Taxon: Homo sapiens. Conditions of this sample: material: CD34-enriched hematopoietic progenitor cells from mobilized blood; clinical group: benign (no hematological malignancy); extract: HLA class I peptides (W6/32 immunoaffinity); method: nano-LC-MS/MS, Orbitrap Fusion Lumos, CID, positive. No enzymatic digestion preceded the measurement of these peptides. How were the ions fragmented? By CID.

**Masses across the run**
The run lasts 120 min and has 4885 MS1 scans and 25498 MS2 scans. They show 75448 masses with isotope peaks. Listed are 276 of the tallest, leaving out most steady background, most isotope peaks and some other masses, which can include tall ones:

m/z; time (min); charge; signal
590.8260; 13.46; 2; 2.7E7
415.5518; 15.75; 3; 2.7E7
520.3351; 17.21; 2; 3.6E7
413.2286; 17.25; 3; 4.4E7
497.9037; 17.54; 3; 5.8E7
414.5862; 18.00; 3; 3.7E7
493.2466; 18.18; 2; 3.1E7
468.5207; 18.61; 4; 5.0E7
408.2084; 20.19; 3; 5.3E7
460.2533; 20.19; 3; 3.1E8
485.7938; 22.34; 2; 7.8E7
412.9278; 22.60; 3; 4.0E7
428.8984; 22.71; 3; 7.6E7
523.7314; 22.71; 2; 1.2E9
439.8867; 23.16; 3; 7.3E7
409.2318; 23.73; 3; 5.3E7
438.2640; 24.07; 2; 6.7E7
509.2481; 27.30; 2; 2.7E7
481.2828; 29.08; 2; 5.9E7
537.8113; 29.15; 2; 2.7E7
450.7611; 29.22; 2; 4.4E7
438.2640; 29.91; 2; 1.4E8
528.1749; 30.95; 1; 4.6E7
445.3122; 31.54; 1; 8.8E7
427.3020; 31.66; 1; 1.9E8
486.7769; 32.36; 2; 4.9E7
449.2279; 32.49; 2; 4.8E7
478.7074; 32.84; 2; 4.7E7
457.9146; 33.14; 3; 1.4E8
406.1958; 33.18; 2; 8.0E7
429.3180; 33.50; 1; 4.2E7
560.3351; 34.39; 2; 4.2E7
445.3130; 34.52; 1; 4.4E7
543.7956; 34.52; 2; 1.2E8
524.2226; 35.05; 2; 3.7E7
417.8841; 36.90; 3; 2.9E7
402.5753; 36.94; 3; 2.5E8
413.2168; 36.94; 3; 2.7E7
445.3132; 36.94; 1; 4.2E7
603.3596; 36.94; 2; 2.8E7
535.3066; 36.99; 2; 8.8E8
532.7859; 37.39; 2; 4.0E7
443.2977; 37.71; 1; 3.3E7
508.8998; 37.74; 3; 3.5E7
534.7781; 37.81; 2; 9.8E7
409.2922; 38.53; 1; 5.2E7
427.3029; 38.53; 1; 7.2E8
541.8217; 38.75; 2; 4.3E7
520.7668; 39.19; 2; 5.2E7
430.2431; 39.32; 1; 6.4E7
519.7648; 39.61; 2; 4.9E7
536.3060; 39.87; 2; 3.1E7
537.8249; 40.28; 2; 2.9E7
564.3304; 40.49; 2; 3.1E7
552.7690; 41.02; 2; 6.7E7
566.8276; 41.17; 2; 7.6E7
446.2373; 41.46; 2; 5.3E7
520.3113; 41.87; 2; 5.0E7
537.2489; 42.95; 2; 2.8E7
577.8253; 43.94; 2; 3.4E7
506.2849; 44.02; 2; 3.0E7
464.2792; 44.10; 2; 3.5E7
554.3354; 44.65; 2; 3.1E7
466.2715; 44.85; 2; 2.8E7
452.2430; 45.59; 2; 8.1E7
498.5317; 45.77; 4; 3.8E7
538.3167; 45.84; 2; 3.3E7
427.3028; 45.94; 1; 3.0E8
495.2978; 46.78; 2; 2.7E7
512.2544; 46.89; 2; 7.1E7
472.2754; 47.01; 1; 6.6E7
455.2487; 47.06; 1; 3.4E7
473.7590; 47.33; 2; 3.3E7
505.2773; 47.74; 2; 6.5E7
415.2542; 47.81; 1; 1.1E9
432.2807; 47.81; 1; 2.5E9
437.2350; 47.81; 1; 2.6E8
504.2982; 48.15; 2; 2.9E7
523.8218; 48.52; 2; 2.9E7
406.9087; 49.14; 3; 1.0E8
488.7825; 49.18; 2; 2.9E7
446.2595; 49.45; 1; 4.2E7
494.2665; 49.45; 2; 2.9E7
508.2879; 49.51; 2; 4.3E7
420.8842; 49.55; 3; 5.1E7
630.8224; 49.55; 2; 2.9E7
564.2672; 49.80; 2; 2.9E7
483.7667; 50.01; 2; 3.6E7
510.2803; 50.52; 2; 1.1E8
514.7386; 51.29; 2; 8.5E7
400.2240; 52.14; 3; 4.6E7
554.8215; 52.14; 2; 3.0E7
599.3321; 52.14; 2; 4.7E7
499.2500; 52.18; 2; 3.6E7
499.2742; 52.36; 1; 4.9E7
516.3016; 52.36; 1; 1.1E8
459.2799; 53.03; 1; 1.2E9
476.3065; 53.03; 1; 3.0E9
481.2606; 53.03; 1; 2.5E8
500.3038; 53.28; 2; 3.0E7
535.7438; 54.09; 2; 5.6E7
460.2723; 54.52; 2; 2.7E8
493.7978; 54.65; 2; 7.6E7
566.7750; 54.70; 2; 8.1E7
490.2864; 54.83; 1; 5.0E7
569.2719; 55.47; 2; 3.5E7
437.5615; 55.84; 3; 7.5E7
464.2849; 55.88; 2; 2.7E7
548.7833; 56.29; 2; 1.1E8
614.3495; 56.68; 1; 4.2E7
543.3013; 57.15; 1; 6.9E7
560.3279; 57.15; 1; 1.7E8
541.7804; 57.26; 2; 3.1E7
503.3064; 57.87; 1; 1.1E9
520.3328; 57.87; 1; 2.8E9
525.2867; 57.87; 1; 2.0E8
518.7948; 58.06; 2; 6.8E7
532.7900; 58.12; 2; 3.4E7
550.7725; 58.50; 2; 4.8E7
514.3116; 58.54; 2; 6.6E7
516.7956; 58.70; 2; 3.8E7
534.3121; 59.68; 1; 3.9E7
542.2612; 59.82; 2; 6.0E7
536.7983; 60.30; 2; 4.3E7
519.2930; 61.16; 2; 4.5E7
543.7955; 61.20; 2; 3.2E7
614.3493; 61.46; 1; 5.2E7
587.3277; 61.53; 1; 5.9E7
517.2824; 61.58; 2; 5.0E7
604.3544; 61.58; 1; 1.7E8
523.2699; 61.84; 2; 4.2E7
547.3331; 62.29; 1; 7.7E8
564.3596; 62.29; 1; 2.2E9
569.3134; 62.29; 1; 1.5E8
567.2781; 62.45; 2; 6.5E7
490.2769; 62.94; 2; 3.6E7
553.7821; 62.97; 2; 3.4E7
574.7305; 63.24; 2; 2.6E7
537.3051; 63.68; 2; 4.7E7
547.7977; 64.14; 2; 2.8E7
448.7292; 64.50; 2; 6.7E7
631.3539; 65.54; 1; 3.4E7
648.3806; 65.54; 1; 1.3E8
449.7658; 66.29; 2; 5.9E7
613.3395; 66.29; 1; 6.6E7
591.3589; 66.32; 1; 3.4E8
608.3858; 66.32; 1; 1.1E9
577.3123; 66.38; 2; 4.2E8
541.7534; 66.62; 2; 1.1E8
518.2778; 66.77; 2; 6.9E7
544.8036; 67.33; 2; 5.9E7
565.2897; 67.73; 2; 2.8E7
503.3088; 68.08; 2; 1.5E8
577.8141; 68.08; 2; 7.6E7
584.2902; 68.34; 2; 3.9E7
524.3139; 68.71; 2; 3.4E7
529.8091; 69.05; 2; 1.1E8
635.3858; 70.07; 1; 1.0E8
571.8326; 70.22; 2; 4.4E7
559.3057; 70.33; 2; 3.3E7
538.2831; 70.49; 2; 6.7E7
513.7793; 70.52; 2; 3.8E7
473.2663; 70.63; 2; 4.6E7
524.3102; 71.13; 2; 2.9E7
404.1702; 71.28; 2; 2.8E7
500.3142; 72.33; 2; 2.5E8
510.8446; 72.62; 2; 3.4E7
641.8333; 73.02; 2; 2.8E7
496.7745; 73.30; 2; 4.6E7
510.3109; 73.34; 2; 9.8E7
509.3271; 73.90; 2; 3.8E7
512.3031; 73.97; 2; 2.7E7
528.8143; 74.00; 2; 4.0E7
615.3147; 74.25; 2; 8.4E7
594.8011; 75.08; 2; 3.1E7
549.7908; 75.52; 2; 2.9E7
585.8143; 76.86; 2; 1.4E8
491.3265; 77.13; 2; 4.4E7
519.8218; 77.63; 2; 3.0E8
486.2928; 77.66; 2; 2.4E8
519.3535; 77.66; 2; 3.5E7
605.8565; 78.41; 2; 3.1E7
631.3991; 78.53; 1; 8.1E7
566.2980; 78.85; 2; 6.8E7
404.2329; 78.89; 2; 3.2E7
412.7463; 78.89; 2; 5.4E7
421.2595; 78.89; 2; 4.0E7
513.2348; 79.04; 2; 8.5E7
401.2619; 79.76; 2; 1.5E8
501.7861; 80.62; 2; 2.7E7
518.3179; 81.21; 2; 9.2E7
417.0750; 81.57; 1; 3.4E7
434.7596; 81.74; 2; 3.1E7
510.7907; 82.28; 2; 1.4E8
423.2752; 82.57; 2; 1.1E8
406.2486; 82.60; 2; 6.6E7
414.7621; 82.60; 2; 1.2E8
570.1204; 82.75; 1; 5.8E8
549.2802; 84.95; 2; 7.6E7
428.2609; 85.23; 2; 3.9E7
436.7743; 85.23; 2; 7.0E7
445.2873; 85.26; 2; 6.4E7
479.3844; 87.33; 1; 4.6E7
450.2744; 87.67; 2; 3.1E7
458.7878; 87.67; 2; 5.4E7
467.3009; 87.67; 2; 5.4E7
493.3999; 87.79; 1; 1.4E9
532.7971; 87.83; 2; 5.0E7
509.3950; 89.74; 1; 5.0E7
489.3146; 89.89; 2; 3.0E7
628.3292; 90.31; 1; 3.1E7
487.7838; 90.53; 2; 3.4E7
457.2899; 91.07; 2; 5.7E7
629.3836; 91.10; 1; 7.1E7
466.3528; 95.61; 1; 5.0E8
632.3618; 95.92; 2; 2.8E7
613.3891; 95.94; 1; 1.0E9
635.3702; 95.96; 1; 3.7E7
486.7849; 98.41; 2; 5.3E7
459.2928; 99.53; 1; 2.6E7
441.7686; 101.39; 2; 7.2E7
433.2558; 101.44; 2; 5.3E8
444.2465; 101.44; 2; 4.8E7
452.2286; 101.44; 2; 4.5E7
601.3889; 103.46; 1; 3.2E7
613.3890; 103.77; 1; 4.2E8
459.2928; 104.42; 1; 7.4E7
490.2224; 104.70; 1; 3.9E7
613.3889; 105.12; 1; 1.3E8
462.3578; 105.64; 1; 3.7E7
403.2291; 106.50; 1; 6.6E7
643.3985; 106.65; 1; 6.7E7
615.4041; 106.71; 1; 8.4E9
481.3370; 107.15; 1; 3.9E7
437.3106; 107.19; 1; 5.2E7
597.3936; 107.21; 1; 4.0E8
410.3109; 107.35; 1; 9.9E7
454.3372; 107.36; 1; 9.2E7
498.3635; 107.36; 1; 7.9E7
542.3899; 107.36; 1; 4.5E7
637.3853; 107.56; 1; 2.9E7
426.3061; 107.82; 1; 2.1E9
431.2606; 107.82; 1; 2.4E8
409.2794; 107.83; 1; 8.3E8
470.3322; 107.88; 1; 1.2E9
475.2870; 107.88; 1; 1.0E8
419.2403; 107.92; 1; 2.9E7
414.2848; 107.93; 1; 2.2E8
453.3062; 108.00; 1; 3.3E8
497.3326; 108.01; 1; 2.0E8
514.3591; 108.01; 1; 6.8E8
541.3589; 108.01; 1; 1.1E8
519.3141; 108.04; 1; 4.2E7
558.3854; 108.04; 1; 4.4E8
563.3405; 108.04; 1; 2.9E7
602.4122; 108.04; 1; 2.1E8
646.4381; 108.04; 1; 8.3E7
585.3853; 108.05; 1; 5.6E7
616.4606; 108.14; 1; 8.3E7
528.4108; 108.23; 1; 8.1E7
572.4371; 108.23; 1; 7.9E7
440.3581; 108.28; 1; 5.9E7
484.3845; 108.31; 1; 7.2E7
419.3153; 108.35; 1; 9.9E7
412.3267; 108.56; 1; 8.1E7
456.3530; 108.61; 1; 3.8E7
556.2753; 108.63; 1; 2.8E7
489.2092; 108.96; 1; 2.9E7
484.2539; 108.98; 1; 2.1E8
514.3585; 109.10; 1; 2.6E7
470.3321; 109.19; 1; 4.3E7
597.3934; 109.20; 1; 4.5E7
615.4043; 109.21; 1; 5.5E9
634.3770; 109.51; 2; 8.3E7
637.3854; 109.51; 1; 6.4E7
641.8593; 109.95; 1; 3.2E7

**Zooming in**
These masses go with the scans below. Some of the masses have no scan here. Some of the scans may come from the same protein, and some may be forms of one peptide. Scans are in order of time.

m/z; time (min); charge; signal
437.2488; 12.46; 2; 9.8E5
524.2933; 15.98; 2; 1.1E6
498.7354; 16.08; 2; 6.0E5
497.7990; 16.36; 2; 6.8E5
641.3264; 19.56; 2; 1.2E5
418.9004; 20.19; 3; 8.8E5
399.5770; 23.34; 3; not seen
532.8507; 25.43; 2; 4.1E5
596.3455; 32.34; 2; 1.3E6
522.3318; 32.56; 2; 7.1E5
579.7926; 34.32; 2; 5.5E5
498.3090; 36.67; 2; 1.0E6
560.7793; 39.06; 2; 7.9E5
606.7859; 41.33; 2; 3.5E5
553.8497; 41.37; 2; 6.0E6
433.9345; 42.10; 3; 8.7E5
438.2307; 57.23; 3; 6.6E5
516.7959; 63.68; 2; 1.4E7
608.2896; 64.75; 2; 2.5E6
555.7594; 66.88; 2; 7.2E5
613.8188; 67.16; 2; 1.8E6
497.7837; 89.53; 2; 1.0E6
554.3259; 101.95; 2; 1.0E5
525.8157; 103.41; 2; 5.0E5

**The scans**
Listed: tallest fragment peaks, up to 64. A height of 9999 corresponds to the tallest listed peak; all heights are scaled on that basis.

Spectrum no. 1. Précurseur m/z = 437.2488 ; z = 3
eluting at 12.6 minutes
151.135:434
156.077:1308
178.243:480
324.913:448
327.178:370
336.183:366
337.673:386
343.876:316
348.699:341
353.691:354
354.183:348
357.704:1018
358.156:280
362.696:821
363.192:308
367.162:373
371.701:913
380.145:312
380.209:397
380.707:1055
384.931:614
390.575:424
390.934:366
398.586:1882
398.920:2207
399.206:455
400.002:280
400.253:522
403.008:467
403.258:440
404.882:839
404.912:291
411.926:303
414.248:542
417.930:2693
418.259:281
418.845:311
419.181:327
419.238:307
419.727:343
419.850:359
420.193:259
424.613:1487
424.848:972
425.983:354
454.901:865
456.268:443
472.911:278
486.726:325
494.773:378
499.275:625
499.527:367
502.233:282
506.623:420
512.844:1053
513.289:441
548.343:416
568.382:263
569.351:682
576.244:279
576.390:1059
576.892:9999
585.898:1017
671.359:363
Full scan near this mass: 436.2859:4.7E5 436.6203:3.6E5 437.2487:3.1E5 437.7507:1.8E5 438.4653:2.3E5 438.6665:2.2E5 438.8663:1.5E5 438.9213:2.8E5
Identified fragments: none made
Sequence: unidentified

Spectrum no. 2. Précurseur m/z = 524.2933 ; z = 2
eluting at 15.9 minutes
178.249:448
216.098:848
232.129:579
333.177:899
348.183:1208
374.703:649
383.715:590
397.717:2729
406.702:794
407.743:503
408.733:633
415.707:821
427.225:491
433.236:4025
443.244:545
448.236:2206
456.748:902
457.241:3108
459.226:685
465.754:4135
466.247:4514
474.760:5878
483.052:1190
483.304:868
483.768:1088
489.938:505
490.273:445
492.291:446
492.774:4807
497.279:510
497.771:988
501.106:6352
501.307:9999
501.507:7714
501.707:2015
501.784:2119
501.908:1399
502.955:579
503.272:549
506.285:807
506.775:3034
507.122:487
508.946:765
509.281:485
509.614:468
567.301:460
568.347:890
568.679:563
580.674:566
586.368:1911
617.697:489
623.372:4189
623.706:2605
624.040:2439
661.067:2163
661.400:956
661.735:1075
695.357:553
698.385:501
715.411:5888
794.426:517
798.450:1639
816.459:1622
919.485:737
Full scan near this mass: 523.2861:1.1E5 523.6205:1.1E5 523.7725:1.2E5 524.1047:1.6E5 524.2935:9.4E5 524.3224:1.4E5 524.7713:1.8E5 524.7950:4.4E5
Identified fragments: y2 = 232.129, y3 = 333.177, y8 = 919.485, b5 = 586.368, b6 = 715.411, b7 = 816.459, b7^2 = 408.733, b8^2 = 465.754, b6-NH3 = 698.385, b7-H2O = 798.450, b8-H2O^2 = 456.748, b8-NH3^2 = 457.241
Sequence: KRTSIETNV
Est. probability: 99%
Protein: POU domain, class 2, transcription factor 2 (POU2F2, P09086)

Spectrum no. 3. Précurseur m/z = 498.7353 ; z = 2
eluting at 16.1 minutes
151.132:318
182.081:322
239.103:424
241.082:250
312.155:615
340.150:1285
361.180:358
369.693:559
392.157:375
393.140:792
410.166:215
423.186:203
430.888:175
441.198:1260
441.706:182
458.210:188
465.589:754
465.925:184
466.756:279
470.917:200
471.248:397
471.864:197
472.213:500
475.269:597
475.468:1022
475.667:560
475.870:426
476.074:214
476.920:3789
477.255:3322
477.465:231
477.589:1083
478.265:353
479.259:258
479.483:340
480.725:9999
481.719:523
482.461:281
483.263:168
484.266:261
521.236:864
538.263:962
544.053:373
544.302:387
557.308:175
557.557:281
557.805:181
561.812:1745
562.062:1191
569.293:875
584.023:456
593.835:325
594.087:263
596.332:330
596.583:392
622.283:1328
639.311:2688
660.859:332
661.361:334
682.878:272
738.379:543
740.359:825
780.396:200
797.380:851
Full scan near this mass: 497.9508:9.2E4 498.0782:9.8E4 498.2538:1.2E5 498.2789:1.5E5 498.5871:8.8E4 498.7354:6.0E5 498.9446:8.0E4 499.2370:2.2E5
Identified fragments: y1 = 182.081, y2 = 239.103, y4 = 410.166, y5 = 538.263, y6 = 639.311, y7 = 738.379, y7^2 = 369.693, y4-H2O = 392.157, y4-NH3 = 393.140, y5-NH3 = 521.236, y6-NH3 = 622.283, y7-NH3^2 = 361.180, b2-H2O = 241.082, b3-H2O = 340.150, b4-H2O = 441.198, b5-H2O = 569.293, b7-H2O = 740.359, b8-H2O = 797.380
Sequence: EEVTKGNGY
Est. probability: 99%
Protein: NLR family CARD domain-containing protein 4 (NLRC4, Q9NPP4)

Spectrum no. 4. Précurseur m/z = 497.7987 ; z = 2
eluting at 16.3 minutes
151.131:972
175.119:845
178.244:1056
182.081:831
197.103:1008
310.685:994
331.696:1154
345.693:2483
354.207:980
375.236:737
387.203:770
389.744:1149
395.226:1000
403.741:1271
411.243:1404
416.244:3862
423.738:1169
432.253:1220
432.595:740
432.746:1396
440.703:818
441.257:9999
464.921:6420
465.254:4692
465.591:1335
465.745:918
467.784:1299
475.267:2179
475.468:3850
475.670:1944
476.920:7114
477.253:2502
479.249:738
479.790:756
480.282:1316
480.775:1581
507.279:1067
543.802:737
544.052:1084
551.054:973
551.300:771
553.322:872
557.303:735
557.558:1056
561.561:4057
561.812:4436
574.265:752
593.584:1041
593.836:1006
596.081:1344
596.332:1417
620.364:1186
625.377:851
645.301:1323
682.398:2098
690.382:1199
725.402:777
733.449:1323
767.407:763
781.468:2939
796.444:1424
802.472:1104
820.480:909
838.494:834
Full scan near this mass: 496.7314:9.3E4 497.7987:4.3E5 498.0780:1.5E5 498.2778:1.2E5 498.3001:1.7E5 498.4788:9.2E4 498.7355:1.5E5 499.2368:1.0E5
Identified fragments: y1 = 175.119, y3 = 375.236, y5 = 625.377, y6 = 682.398, y7 = 781.468, b5 = 507.279, b6 = 620.364, b6^2 = 310.685, b7 = 733.449, b8 = 820.480, b2-NH3 = 197.103, b8-H2O = 802.472
Sequence: GRVGHLLSR
Est. probability: 90%
Protein: G-patch domain and KOW motifs-containing protein (GPKOW, Q92917)

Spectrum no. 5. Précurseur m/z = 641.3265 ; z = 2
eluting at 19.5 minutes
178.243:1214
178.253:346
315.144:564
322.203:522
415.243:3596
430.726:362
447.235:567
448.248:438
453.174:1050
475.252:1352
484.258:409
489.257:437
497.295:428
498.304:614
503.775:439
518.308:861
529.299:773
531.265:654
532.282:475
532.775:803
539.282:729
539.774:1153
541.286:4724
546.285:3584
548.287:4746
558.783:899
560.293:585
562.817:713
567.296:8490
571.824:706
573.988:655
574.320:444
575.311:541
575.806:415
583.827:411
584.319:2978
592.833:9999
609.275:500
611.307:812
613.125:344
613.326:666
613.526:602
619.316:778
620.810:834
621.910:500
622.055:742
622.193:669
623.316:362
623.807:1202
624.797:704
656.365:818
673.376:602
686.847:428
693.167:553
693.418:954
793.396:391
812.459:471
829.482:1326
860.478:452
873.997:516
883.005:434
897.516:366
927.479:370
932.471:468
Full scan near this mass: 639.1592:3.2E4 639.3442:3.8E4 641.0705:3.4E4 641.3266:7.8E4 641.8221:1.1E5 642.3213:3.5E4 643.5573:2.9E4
Identified fragments: y3 = 489.257, y4 = 560.293, y5 = 673.376, y6 = 829.482, y6^2 = 415.243, y8^2 = 541.286, b4 = 453.174, b5 = 609.275, b7 = 793.396, b8^2 = 475.252, b9^2 = 539.282, y2-H2O = 315.144, y6-NH3 = 812.459, y7-NH3 = 927.479, y8-H2O^2 = 532.282, y8-NH3^2 = 532.775, b8-NH3 = 932.471
Sequence: AEHDRIARQW
Est. probability: 99%
Protein: Ubiquitin-conjugating enzyme E2 E3 (UBE2E3, Q969T4)

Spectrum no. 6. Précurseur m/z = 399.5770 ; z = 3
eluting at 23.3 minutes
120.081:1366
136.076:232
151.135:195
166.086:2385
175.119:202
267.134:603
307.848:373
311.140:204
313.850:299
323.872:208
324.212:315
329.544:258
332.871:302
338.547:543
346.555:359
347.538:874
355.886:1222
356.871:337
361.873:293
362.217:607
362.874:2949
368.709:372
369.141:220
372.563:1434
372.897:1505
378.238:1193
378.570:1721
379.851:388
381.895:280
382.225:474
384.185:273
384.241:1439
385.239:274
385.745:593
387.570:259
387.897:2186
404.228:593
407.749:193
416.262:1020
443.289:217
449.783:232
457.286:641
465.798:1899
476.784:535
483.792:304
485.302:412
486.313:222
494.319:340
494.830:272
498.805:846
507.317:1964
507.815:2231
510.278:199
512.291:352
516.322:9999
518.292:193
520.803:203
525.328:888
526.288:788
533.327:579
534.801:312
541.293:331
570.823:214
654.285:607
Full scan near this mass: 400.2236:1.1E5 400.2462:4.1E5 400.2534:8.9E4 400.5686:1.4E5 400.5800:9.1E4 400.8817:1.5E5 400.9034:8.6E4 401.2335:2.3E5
Identified fragments: y1 = 166.086, y2 = 267.134, b7^2 = 465.798, b8^2 = 516.322, b7-NH3^2 = 457.286, b8-H2O^2 = 507.317, b8-NH3^2 = 507.815, immonium F = 120.081, immonium Y = 136.076
Sequence: LRKKLYQTF
Est. probability: 70%
Alternative assignments: another sequence or form - 30%
Protein: Centriole and centriolar satellite protein OFD1 (OFD1, O75665), if the peptide is right

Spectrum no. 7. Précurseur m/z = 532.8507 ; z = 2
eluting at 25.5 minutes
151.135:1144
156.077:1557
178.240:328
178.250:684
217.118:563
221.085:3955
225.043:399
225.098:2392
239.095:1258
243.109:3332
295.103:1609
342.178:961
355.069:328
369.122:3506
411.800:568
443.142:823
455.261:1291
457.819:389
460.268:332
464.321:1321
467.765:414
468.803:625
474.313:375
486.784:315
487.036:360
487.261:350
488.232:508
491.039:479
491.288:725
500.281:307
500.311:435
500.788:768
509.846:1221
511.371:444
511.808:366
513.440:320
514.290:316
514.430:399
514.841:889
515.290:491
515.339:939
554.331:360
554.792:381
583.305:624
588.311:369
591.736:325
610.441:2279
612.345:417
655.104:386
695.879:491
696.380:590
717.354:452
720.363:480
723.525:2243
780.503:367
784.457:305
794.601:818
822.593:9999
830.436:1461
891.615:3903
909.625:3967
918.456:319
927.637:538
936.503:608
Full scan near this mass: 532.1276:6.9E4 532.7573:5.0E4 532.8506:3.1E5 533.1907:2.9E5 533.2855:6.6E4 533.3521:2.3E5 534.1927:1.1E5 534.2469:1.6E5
Identified fragments: y1 = 156.077, y2 = 243.109, y3 = 342.178, y4 = 455.261, y5 = 554.331, y7 = 780.503, y8^2 = 468.803, b4 = 511.371, b5 = 610.441, b6 = 723.525, b7 = 822.593, b7^2 = 411.800, b8 = 909.625, y2-H2O = 225.098, b8-H2O = 891.615, a7 = 794.601
Sequence: KRILVLVSH
Est. probability: 99%
Protein: ATP-binding cassette sub-family F member 2 (ABCF2, Q9UG63)

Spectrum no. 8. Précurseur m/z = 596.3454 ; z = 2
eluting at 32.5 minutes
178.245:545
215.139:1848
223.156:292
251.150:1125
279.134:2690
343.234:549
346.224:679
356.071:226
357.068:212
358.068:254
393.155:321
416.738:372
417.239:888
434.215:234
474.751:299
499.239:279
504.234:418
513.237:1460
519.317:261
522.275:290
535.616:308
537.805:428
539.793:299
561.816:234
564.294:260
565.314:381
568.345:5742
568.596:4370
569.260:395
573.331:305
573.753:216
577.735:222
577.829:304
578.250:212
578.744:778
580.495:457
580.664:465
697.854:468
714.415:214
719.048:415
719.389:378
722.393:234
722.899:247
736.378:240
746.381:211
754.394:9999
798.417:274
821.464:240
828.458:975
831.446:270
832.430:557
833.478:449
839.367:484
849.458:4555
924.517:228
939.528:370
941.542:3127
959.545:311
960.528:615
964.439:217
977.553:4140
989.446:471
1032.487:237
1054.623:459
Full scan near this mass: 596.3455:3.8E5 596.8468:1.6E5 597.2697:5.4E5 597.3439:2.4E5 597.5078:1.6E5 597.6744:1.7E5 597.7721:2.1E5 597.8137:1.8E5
Identified fragments: y2 = 215.139, y3 = 343.234, y7 = 714.415, y8 = 828.458, y9 = 941.542, y10 = 1054.623, b2 = 251.150, b5 = 565.314, b7 = 736.378, b8 = 849.458, b9 = 977.553, b10^2 = 537.805, y9-NH3 = 924.517, b3-H2O = 346.224, b8-H2O = 831.446, b8-NH3 = 832.430, b9-H2O = 959.545, b9-NH3 = 960.528, a2 = 223.156, a8 = 821.464
Sequence: HLINSNGIKPV
Est. probability: 99%
Protein: Deoxynucleoside triphosphate triphosphohydrolase SAMHD1 (SAMHD1, Q9Y3Z3)

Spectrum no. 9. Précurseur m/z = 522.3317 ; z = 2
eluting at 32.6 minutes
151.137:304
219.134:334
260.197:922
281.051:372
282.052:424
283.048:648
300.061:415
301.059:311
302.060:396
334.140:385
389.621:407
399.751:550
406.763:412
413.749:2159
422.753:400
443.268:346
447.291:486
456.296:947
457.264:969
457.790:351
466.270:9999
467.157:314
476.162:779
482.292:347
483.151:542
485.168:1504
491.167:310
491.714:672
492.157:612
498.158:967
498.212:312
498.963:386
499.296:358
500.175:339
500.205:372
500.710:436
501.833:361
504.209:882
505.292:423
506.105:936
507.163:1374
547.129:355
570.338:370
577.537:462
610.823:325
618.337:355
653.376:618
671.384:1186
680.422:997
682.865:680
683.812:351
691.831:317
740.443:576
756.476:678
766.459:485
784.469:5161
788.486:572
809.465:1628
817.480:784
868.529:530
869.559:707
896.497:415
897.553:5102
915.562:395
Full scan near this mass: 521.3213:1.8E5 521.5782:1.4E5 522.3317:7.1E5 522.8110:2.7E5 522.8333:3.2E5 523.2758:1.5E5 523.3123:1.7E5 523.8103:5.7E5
Identified fragments: y2 = 260.197, y7 = 788.486, b5 = 570.338, b6 = 671.384, b7 = 784.469, b8 = 897.553, b6-H2O = 653.376, b7-H2O = 766.459, a7 = 756.476, a8 = 869.559
Sequence: VRNLSTILK
Est. probability: 99%
Protein: Cell cycle checkpoint protein RAD1 (RAD1, O60671)

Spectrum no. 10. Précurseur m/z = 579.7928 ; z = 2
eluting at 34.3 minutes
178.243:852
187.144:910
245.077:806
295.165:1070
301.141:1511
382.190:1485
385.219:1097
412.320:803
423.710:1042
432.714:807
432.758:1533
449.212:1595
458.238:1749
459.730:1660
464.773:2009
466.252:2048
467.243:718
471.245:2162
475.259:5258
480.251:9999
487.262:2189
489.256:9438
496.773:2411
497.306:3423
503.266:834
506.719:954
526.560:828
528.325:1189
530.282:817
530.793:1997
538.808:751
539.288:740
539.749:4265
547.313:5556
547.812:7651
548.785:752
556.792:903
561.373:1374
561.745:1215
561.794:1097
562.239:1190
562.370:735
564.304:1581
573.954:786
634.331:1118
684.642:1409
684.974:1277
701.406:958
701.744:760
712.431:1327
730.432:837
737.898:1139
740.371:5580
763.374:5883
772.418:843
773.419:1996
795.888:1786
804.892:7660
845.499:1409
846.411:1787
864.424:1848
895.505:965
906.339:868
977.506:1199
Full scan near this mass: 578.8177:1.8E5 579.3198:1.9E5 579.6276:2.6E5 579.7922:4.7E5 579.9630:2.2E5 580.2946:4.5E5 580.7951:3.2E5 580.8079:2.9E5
Identified fragments: y2 = 295.165, b4 = 487.262, b5 = 634.331, b6 = 763.374, b6^2 = 382.190, b7 = 864.424, b7^2 = 432.714, b8 = 977.506, b8^2 = 489.256, b7-H2O = 846.411, b7-H2O^2 = 423.710, b8-H2O^2 = 480.251
Sequence: SRKDFETLY
Est. probability: 99%
Protein: Dachshund homolog 1 (DACH1, Q9UI36)

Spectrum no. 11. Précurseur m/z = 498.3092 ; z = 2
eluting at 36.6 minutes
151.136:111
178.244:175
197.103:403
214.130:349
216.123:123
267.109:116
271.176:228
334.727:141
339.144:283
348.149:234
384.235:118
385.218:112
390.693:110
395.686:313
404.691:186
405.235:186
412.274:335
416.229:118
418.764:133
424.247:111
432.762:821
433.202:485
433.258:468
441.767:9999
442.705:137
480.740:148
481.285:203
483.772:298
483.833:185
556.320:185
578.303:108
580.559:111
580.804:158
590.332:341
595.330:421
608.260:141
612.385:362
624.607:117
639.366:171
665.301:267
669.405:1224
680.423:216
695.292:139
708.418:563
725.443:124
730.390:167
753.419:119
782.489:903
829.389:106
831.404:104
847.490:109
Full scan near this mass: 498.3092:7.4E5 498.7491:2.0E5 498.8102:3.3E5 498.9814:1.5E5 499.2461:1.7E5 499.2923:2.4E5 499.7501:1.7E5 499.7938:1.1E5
Identified fragments: y5 = 612.385, y6 = 669.405, y7 = 782.489, b2 = 214.130, b4 = 384.235, b5 = 481.285, b6 = 595.330, b7 = 708.418, b8^2 = 432.762, y2-NH3 = 271.176, b2-NH3 = 197.103, b6-NH3 = 578.303, b8-NH3 = 847.490, b8-NH3^2 = 424.247, a7 = 680.423
Sequence: GRIGPNIRL
Est. probability: 99%
Protein: Protein-tyrosine kinase 2-beta (PTK2B, Q14289)

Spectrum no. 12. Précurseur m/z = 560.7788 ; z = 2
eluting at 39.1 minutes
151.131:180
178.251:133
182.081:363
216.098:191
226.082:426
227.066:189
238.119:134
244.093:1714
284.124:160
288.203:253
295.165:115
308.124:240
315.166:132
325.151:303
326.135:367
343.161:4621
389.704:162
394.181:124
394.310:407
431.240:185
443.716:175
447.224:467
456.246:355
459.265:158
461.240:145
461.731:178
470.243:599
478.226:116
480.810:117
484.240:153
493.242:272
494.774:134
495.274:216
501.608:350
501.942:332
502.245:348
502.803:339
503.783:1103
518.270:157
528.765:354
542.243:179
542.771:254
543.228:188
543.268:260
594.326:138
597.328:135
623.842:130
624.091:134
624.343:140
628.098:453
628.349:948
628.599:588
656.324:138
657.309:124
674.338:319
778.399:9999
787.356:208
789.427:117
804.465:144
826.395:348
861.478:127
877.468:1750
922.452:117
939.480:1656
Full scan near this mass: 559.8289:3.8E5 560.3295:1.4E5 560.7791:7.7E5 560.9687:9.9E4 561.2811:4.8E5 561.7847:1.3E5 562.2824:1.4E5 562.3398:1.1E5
Identified fragments: y1 = 182.081, y2 = 295.165, y6 = 778.399, y6^2 = 389.704, y7 = 877.468, b2 = 244.093, b3 = 343.161, b7 = 826.395, b8 = 939.480, b8^2 = 470.243, b2-H2O = 226.082, b2-NH3 = 227.066, b3-H2O = 325.151, b3-NH3 = 326.135, b8-NH3 = 922.452, b8-H2O^2 = 461.240, b8-NH3^2 = 461.731, a2 = 216.098, a3 = 315.166, internal PEEK = 484.240, internal PEEKL = 597.328
Sequence: NEVPEEKLY
Est. probability: 99%
Protein: Plasma membrane calcium-transporting ATPase 4 (ATP2B4, P23634)

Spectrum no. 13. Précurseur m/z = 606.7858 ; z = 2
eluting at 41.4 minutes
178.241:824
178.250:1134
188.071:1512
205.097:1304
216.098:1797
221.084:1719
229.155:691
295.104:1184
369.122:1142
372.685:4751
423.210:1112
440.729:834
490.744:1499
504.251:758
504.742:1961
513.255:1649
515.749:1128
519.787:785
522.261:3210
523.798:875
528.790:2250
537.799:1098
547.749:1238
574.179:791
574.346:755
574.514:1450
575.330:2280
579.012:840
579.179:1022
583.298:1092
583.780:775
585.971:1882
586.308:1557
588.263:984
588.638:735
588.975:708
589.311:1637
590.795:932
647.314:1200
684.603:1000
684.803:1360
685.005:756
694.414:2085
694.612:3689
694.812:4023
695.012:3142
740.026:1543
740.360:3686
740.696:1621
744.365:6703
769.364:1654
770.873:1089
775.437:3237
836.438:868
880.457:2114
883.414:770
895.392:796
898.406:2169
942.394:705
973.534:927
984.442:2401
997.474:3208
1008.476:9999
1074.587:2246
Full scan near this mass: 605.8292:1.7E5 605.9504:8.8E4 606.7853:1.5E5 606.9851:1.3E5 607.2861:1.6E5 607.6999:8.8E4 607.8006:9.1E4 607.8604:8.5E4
Identified fragments: y1 = 205.097, y4 = 583.298, y6 = 769.364, y7 = 898.406, y8 = 997.474, b2 = 216.098, b8 = 895.392, b9 = 1008.476, b9^2 = 504.742
Sequence: SQVEGEHQLW
Est. probability: 99%
Protein: Centromere protein F (CENPF, P49454)

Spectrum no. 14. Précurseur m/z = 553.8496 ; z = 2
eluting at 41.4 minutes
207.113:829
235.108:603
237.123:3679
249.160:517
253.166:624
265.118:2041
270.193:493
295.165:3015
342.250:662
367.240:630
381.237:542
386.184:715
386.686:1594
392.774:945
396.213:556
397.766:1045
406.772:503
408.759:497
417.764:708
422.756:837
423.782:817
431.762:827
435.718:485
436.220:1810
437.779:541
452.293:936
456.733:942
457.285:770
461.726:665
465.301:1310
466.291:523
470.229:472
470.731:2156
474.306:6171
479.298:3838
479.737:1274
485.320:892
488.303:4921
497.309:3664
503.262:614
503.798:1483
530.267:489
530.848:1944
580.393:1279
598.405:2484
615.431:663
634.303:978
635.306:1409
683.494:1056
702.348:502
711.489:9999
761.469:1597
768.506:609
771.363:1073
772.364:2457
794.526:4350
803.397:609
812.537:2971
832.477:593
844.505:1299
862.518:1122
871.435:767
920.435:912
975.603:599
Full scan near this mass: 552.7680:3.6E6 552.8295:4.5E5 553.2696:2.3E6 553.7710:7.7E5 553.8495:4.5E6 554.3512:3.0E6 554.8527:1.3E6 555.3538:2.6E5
Identified fragments: y2 = 295.165, y3 = 396.213, y8^2 = 497.309, b2 = 270.193, b4 = 485.320, b5 = 598.405, b6 = 711.489, b7 = 812.537, b7^2 = 406.772, b8 = 975.603, b8^2 = 488.303, b2-NH3 = 253.166, b5-H2O = 580.393, b7-H2O = 794.526, b7-H2O^2 = 397.766, b8-H2O^2 = 479.298, a6 = 683.494, internal TY-CO = 237.123, internal TY = 265.118
Sequence: IRSKIITYI
Est. probability: 99%
Protein: Lysine--tRNA ligase (KARS1, Q15046)

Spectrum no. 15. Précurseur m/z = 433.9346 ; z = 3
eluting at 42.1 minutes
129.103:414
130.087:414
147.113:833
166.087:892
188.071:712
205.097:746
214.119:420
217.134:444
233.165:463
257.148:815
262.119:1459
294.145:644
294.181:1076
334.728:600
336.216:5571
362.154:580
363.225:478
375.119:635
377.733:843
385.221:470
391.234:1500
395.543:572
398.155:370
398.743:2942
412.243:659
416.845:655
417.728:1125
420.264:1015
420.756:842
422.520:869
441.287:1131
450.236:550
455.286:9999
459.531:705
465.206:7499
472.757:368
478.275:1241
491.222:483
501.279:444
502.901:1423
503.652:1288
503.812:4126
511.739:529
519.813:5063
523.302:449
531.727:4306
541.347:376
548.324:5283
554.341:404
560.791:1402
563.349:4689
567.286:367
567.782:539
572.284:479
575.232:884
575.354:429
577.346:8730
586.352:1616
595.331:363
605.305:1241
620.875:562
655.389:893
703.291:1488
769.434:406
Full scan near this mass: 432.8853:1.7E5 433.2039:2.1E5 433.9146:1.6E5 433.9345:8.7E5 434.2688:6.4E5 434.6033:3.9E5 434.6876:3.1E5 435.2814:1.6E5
Identified fragments: y1 = 147.113, y2 = 294.181, y3 = 391.234, y5 = 575.354, b4^2 = 257.148, b6^2 = 363.225, b7^2 = 398.743, b8^2 = 455.286, b9^2 = 503.812, b10^2 = 577.346, y1-H2O = 129.103, y1-NH3 = 130.087, y10-H2O^2 = 563.349, b5-NH3 = 595.331
Sequence: RRAEVLALPFK
Est. probability: 99%
Protein: Integrator complex subunit 9 (INTS9, Q9NV88)

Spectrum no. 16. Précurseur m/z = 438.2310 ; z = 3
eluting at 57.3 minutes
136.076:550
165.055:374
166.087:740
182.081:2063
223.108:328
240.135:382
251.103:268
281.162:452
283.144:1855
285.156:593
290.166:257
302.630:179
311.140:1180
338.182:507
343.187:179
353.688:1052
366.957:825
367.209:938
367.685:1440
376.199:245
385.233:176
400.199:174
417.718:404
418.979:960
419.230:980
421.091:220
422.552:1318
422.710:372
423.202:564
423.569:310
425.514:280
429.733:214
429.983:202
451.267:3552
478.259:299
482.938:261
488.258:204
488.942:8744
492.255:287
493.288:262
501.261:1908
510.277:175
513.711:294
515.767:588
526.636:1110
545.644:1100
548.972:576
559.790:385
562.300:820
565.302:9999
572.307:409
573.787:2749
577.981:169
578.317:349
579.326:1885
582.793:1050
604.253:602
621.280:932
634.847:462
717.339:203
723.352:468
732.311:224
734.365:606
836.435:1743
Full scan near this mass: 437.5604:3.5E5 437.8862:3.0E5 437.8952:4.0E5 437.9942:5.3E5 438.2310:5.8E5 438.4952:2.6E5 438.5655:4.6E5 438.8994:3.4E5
Identified fragments: y1 = 182.081, y2 = 338.182, y3 = 451.267, y4 = 579.326, y4^2 = 290.166, b2 = 343.187, b4 = 621.280, b4^2 = 311.140, b5 = 734.365, b5^2 = 367.685, b7^2 = 488.258, y4-NH3 = 562.300, b4-NH3 = 604.253, b4-NH3^2 = 302.630, b5-NH3 = 717.339, b6-H2O^2 = 422.710, b6-NH3^2 = 423.202, a3 = 478.259, immonium Y = 136.076
Sequence: WRYDLQIRY
Est. probability: 99%
Protein: Protein-tyrosine kinase 2-beta (PTK2B, Q14289)

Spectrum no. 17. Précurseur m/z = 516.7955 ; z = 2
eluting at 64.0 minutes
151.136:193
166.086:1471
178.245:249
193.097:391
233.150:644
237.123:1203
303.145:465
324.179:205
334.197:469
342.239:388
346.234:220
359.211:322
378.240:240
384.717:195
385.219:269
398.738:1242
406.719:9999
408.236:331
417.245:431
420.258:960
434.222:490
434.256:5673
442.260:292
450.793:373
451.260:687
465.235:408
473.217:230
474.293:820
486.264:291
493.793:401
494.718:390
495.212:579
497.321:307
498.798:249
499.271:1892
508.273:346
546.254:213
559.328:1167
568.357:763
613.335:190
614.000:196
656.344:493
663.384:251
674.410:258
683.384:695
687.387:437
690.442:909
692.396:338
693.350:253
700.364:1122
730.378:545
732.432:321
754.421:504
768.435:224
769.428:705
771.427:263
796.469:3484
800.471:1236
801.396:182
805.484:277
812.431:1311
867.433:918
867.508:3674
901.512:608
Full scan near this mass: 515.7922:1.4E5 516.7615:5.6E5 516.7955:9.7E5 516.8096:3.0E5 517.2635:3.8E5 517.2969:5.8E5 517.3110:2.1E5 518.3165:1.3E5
Identified fragments: y1 = 166.086, y2 = 237.123, y4 = 465.235, b5 = 497.321, b6 = 568.357, b7 = 683.384, b8 = 796.469, b8^2 = 398.738, b9 = 867.508, b9^2 = 434.256
Sequence: GRVALADIAF
Est. probability: 99%
Protein: Mediator of RNA polymerase II transcription subunit 16 (MED16, Q9Y2X0)
Probably mixed in: KMVSIQITL [z=2] - y2 = 233.150, y3 = 346.234, b3 = 359.211, y4 = 474.293, b5 = 559.328, y6 = 674.410, b6 = 687.387, b7 = 800.471, b8 = 901.512

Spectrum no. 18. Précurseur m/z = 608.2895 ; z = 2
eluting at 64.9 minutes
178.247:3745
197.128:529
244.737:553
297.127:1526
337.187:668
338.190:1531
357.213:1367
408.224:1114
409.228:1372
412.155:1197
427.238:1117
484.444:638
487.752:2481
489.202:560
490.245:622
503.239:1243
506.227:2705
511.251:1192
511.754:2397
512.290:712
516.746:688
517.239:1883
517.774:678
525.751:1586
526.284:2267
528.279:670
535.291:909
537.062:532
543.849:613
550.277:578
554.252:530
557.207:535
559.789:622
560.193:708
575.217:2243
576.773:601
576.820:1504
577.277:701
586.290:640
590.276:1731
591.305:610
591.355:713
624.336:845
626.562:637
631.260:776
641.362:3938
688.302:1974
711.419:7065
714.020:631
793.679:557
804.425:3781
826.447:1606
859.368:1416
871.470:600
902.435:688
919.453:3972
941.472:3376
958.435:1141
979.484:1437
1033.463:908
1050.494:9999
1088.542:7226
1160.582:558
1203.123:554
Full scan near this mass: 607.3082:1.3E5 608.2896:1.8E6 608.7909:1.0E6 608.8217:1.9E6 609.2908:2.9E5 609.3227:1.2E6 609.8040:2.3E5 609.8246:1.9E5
Identified fragments: y2 = 297.127, y3 = 412.155, y4 = 575.217, y5 = 688.302, y7 = 859.368, y8 = 958.435, b3 = 357.213, b5 = 528.279, b6 = 641.362, b7 = 804.425, b8 = 919.453, b9 = 1050.494, b9^2 = 525.751, y4-H2O = 557.207, b5-NH3 = 511.251, b6-NH3 = 624.336, b8-NH3 = 902.435, b9-NH3 = 1033.463, b9-H2O^2 = 516.746, b9-NH3^2 = 517.239
Sequence: KEVGNLYDMF
Est. probability: 99%
Protein: Deoxynucleoside triphosphate triphosphohydrolase SAMHD1 (SAMHD1, Q9Y3Z3)
Probably mixed in: KFDDIRIYF [z=2] - b4 = 506.227, y5 = 711.419, y6 = 826.447, y7 = 941.472, y8 = 1088.542

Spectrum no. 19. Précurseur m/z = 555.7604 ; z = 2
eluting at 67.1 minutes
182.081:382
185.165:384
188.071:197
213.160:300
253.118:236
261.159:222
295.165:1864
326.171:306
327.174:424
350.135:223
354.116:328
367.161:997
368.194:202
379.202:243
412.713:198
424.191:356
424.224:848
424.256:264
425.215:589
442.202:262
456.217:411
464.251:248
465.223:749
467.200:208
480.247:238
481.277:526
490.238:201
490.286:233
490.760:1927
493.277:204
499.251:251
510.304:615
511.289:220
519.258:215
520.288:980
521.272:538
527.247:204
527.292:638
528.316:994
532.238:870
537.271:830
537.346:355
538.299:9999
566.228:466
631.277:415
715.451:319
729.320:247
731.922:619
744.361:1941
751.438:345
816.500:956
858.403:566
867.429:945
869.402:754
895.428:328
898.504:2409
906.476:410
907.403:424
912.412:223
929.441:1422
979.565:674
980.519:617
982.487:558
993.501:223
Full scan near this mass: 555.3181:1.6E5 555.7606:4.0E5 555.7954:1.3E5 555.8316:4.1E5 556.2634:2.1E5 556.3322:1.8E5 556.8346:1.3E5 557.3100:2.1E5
Identified fragments: y1 = 182.081, y2 = 253.118, y3 = 367.161, y4 = 480.247, b5 = 631.277, b6 = 744.361, b7 = 858.403, b8 = 929.441, y3-NH3 = 350.135, b8-NH3 = 912.412
Sequence: QEMELLNAY
Est. probability: 90%
Protein: Serine/threonine-protein kinase TAO3 (TAOK3, Q9H2K8)
Probably mixed in: VLFNKLTYL [z=2] - b2 = 213.160, y2 = 295.165, b6 = 715.451, y6 = 751.438, b7 = 816.500, y7 = 898.504, b8 = 979.565

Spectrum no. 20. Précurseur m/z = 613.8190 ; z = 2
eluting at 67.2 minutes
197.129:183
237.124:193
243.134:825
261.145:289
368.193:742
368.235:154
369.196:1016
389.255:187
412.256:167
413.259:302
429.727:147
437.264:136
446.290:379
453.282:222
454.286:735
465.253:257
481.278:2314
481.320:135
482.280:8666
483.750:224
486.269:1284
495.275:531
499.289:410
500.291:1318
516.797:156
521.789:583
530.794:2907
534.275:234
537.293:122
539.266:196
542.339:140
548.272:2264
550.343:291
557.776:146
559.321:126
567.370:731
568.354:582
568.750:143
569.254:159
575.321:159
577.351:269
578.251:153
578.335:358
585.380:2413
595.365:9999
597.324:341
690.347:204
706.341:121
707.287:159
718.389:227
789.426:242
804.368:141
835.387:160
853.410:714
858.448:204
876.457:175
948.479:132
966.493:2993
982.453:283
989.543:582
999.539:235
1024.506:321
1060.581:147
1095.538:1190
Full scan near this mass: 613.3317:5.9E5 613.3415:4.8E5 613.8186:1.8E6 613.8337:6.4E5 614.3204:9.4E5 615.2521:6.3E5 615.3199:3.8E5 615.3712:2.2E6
Identified fragments: y2 = 261.145, y4 = 537.293, b3 = 389.255, b5 = 575.321, b6 = 690.347, b7 = 853.410, b8 = 966.493, b8^2 = 483.750, b9 = 1095.538, b9^2 = 548.272, y2-H2O = 243.134, b8-H2O = 948.479, b9-H2O^2 = 539.266
Sequence: FLKADDYIEI
Est. probability: 95%
Protein: Deoxynucleoside triphosphate triphosphohydrolase SAMHD1 (SAMHD1, Q9Y3Z3)
Probably mixed in: RYPTSIASLAF [z=2] - y2 = 237.124, b6 = 718.389, b7 = 789.426, b8 = 876.457, b9 = 989.543, b10 = 1060.581

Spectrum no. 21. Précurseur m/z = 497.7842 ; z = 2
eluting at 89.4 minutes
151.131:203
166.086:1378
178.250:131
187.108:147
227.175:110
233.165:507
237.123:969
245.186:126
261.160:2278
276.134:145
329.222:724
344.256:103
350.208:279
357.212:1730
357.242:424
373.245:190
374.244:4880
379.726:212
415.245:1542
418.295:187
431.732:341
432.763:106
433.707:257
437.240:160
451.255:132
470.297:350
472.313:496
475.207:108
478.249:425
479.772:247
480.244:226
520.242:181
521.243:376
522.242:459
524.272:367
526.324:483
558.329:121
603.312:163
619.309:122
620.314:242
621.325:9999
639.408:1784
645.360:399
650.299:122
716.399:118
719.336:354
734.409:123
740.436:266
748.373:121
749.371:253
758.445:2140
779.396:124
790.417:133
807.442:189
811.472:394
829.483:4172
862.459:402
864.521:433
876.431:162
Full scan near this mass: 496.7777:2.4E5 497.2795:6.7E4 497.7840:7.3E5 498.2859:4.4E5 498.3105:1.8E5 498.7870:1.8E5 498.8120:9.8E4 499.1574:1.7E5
Identified fragments: y1 = 166.086, y2 = 237.123, y3 = 350.208, y4 = 437.240, y5 = 524.272, y6 = 621.325, y7 = 734.409, b2 = 261.160, b3 = 374.244, b5 = 558.329, b6 = 645.360, b7 = 758.445, b8 = 829.483, y6-H2O = 603.312, y7-H2O = 716.399, b7-H2O = 740.436, b8-H2O = 811.472, a2 = 233.165
Sequence: IFIPSSIAF
Est. probability: 99%
Protein: Estradiol 17-beta-dehydrogenase 11 (HSD17B11, Q8NBQ5)
Probably mixed in: GYADIVQLL [z=2] - y2 = 245.186, y3 = 373.245, y4 = 472.313, b5 = 520.242, b6 = 619.309

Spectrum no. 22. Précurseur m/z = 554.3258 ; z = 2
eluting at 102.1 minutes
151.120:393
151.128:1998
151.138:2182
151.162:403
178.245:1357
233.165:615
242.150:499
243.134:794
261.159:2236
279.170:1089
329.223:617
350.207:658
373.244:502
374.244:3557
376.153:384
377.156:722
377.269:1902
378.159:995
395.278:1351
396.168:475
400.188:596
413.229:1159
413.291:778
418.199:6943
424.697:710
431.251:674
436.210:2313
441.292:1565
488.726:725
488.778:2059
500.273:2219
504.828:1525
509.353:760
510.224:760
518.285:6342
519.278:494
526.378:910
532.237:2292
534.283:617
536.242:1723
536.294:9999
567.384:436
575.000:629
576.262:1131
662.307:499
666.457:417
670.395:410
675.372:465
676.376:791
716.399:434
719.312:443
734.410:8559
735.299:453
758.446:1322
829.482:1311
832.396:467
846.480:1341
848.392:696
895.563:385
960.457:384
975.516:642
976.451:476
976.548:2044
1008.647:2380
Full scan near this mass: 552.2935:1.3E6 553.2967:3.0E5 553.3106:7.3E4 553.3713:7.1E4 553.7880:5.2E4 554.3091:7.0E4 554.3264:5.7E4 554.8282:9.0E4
Relative to scan 21, this peptide measures about 113.08 Da heavier. The peaks in common include scan 21's b2, b3, b7 and b8. Moved by the same mass: that scan's y1 to 279.170 (y2 here), y2 to 350.207 (y3 here), y6 to 734.410 (y7 here).
Identified fragments: y2 = 279.170, y3 = 350.207, y7 = 734.410, b2 = 261.159, b3 = 374.244, b7 = 758.446, b8 = 829.482, b9 = 976.548, y7-H2O = 716.399, a2 = 233.165
Sequence: IFIPSSIAFL
Est. probability: 99%
Protein: Estradiol 17-beta-dehydrogenase 11 (HSD17B11, Q8NBQ5)

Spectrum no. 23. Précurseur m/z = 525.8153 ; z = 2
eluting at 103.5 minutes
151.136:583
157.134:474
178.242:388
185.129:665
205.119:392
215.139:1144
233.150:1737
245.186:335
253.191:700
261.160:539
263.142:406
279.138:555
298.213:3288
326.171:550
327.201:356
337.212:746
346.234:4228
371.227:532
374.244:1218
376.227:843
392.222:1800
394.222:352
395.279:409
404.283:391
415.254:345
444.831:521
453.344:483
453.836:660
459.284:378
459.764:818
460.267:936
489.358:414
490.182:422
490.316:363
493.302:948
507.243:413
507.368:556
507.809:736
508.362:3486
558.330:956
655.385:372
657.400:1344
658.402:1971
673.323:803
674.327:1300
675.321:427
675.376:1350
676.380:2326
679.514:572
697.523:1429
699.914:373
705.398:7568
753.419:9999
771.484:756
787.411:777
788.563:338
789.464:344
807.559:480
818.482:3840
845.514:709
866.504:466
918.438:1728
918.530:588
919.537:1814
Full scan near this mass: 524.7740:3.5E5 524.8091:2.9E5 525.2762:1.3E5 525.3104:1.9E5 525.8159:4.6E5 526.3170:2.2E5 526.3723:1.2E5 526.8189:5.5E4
Identified fragments: y2 = 233.150, y3 = 346.234, y4 = 493.302, y6 = 753.419, y7 = 866.504, b2 = 185.129, b3 = 298.213, b5 = 558.330, b6 = 705.398, b7 = 818.482, b8 = 919.537, y2-H2O = 215.139, a2 = 157.134
Sequence: AIIPYFITL
Est. probability: 99%
Protein: Potassium voltage-gated channel subfamily A member 1 (KCNA1, Q09470) (or a close relative)
Probably mixed in: FLLPSVIM(+15.99)I [z=2] - b2 = 261.160, y2 = 279.138, b3 = 374.244, y3 = 392.222, b6 = 657.400, y6 = 675.376

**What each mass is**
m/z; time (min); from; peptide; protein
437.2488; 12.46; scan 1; unknown; -
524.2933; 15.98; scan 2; KRTSIETNV; POU2F2
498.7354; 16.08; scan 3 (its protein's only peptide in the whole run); EEVTKGNGY; NLRC4 (rests on one peptide)
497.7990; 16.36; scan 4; GRVGHLLSR; GPKOW
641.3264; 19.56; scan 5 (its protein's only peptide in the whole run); AEHDRIARQW; UBE2E3 (rests on one peptide)
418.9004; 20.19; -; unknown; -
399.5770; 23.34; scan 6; LRKKLYQTF (uncertain); OFD1, if the peptide is right
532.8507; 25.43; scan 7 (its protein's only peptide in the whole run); KRILVLVSH; ABCF2 (rests on one peptide)
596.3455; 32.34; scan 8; HLINSNGIKPV; SAMHD1
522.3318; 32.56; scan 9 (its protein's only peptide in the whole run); VRNLSTILK; RAD1 (rests on one peptide)
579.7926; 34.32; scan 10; SRKDFETLY; DACH1
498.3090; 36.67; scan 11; GRIGPNIRL; PTK2B
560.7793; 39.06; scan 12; NEVPEEKLY; ATP2B4
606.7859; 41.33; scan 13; SQVEGEHQLW; CENPF
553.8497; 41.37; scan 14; IRSKIITYI; KARS1
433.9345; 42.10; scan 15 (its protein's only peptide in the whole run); RRAEVLALPFK; INTS9 (rests on one peptide)
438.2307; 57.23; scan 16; WRYDLQIRY; PTK2B
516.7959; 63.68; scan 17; GRVALADIAF; MED16
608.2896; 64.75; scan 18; KEVGNLYDMF; SAMHD1
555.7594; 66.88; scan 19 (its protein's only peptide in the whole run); QEMELLNAY; TAOK3 (rests on one peptide)
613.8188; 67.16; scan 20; FLKADDYIEI; SAMHD1
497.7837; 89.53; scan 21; IFIPSSIAF; HSD17B11
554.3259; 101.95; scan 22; IFIPSSIAFL; HSD17B11
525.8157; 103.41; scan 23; AIIPYFITL; KCNA1 (or a close relative)

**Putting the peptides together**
- Scans 8, 18 and 20: 3 peptides of Deoxynucleoside triphosphate triphosphohydrolase SAMHD1 (SAMHD1, Q9Y3Z3). These scans cover residues 243-253, 354-363 and 390-399 of its 626 residues.
- Scans 11 and 16: 2 peptides of Protein-tyrosine kinase 2-beta (PTK2B, Q14289). These scans cover residues 78-86 and 127-135 of its 1009 residues.
- Scans 21 and 22: 2 peptides of Estradiol 17-beta-dehydrogenase 11 (HSD17B11, Q8NBQ5). These scans cover residues 257-266 of its 300 residues.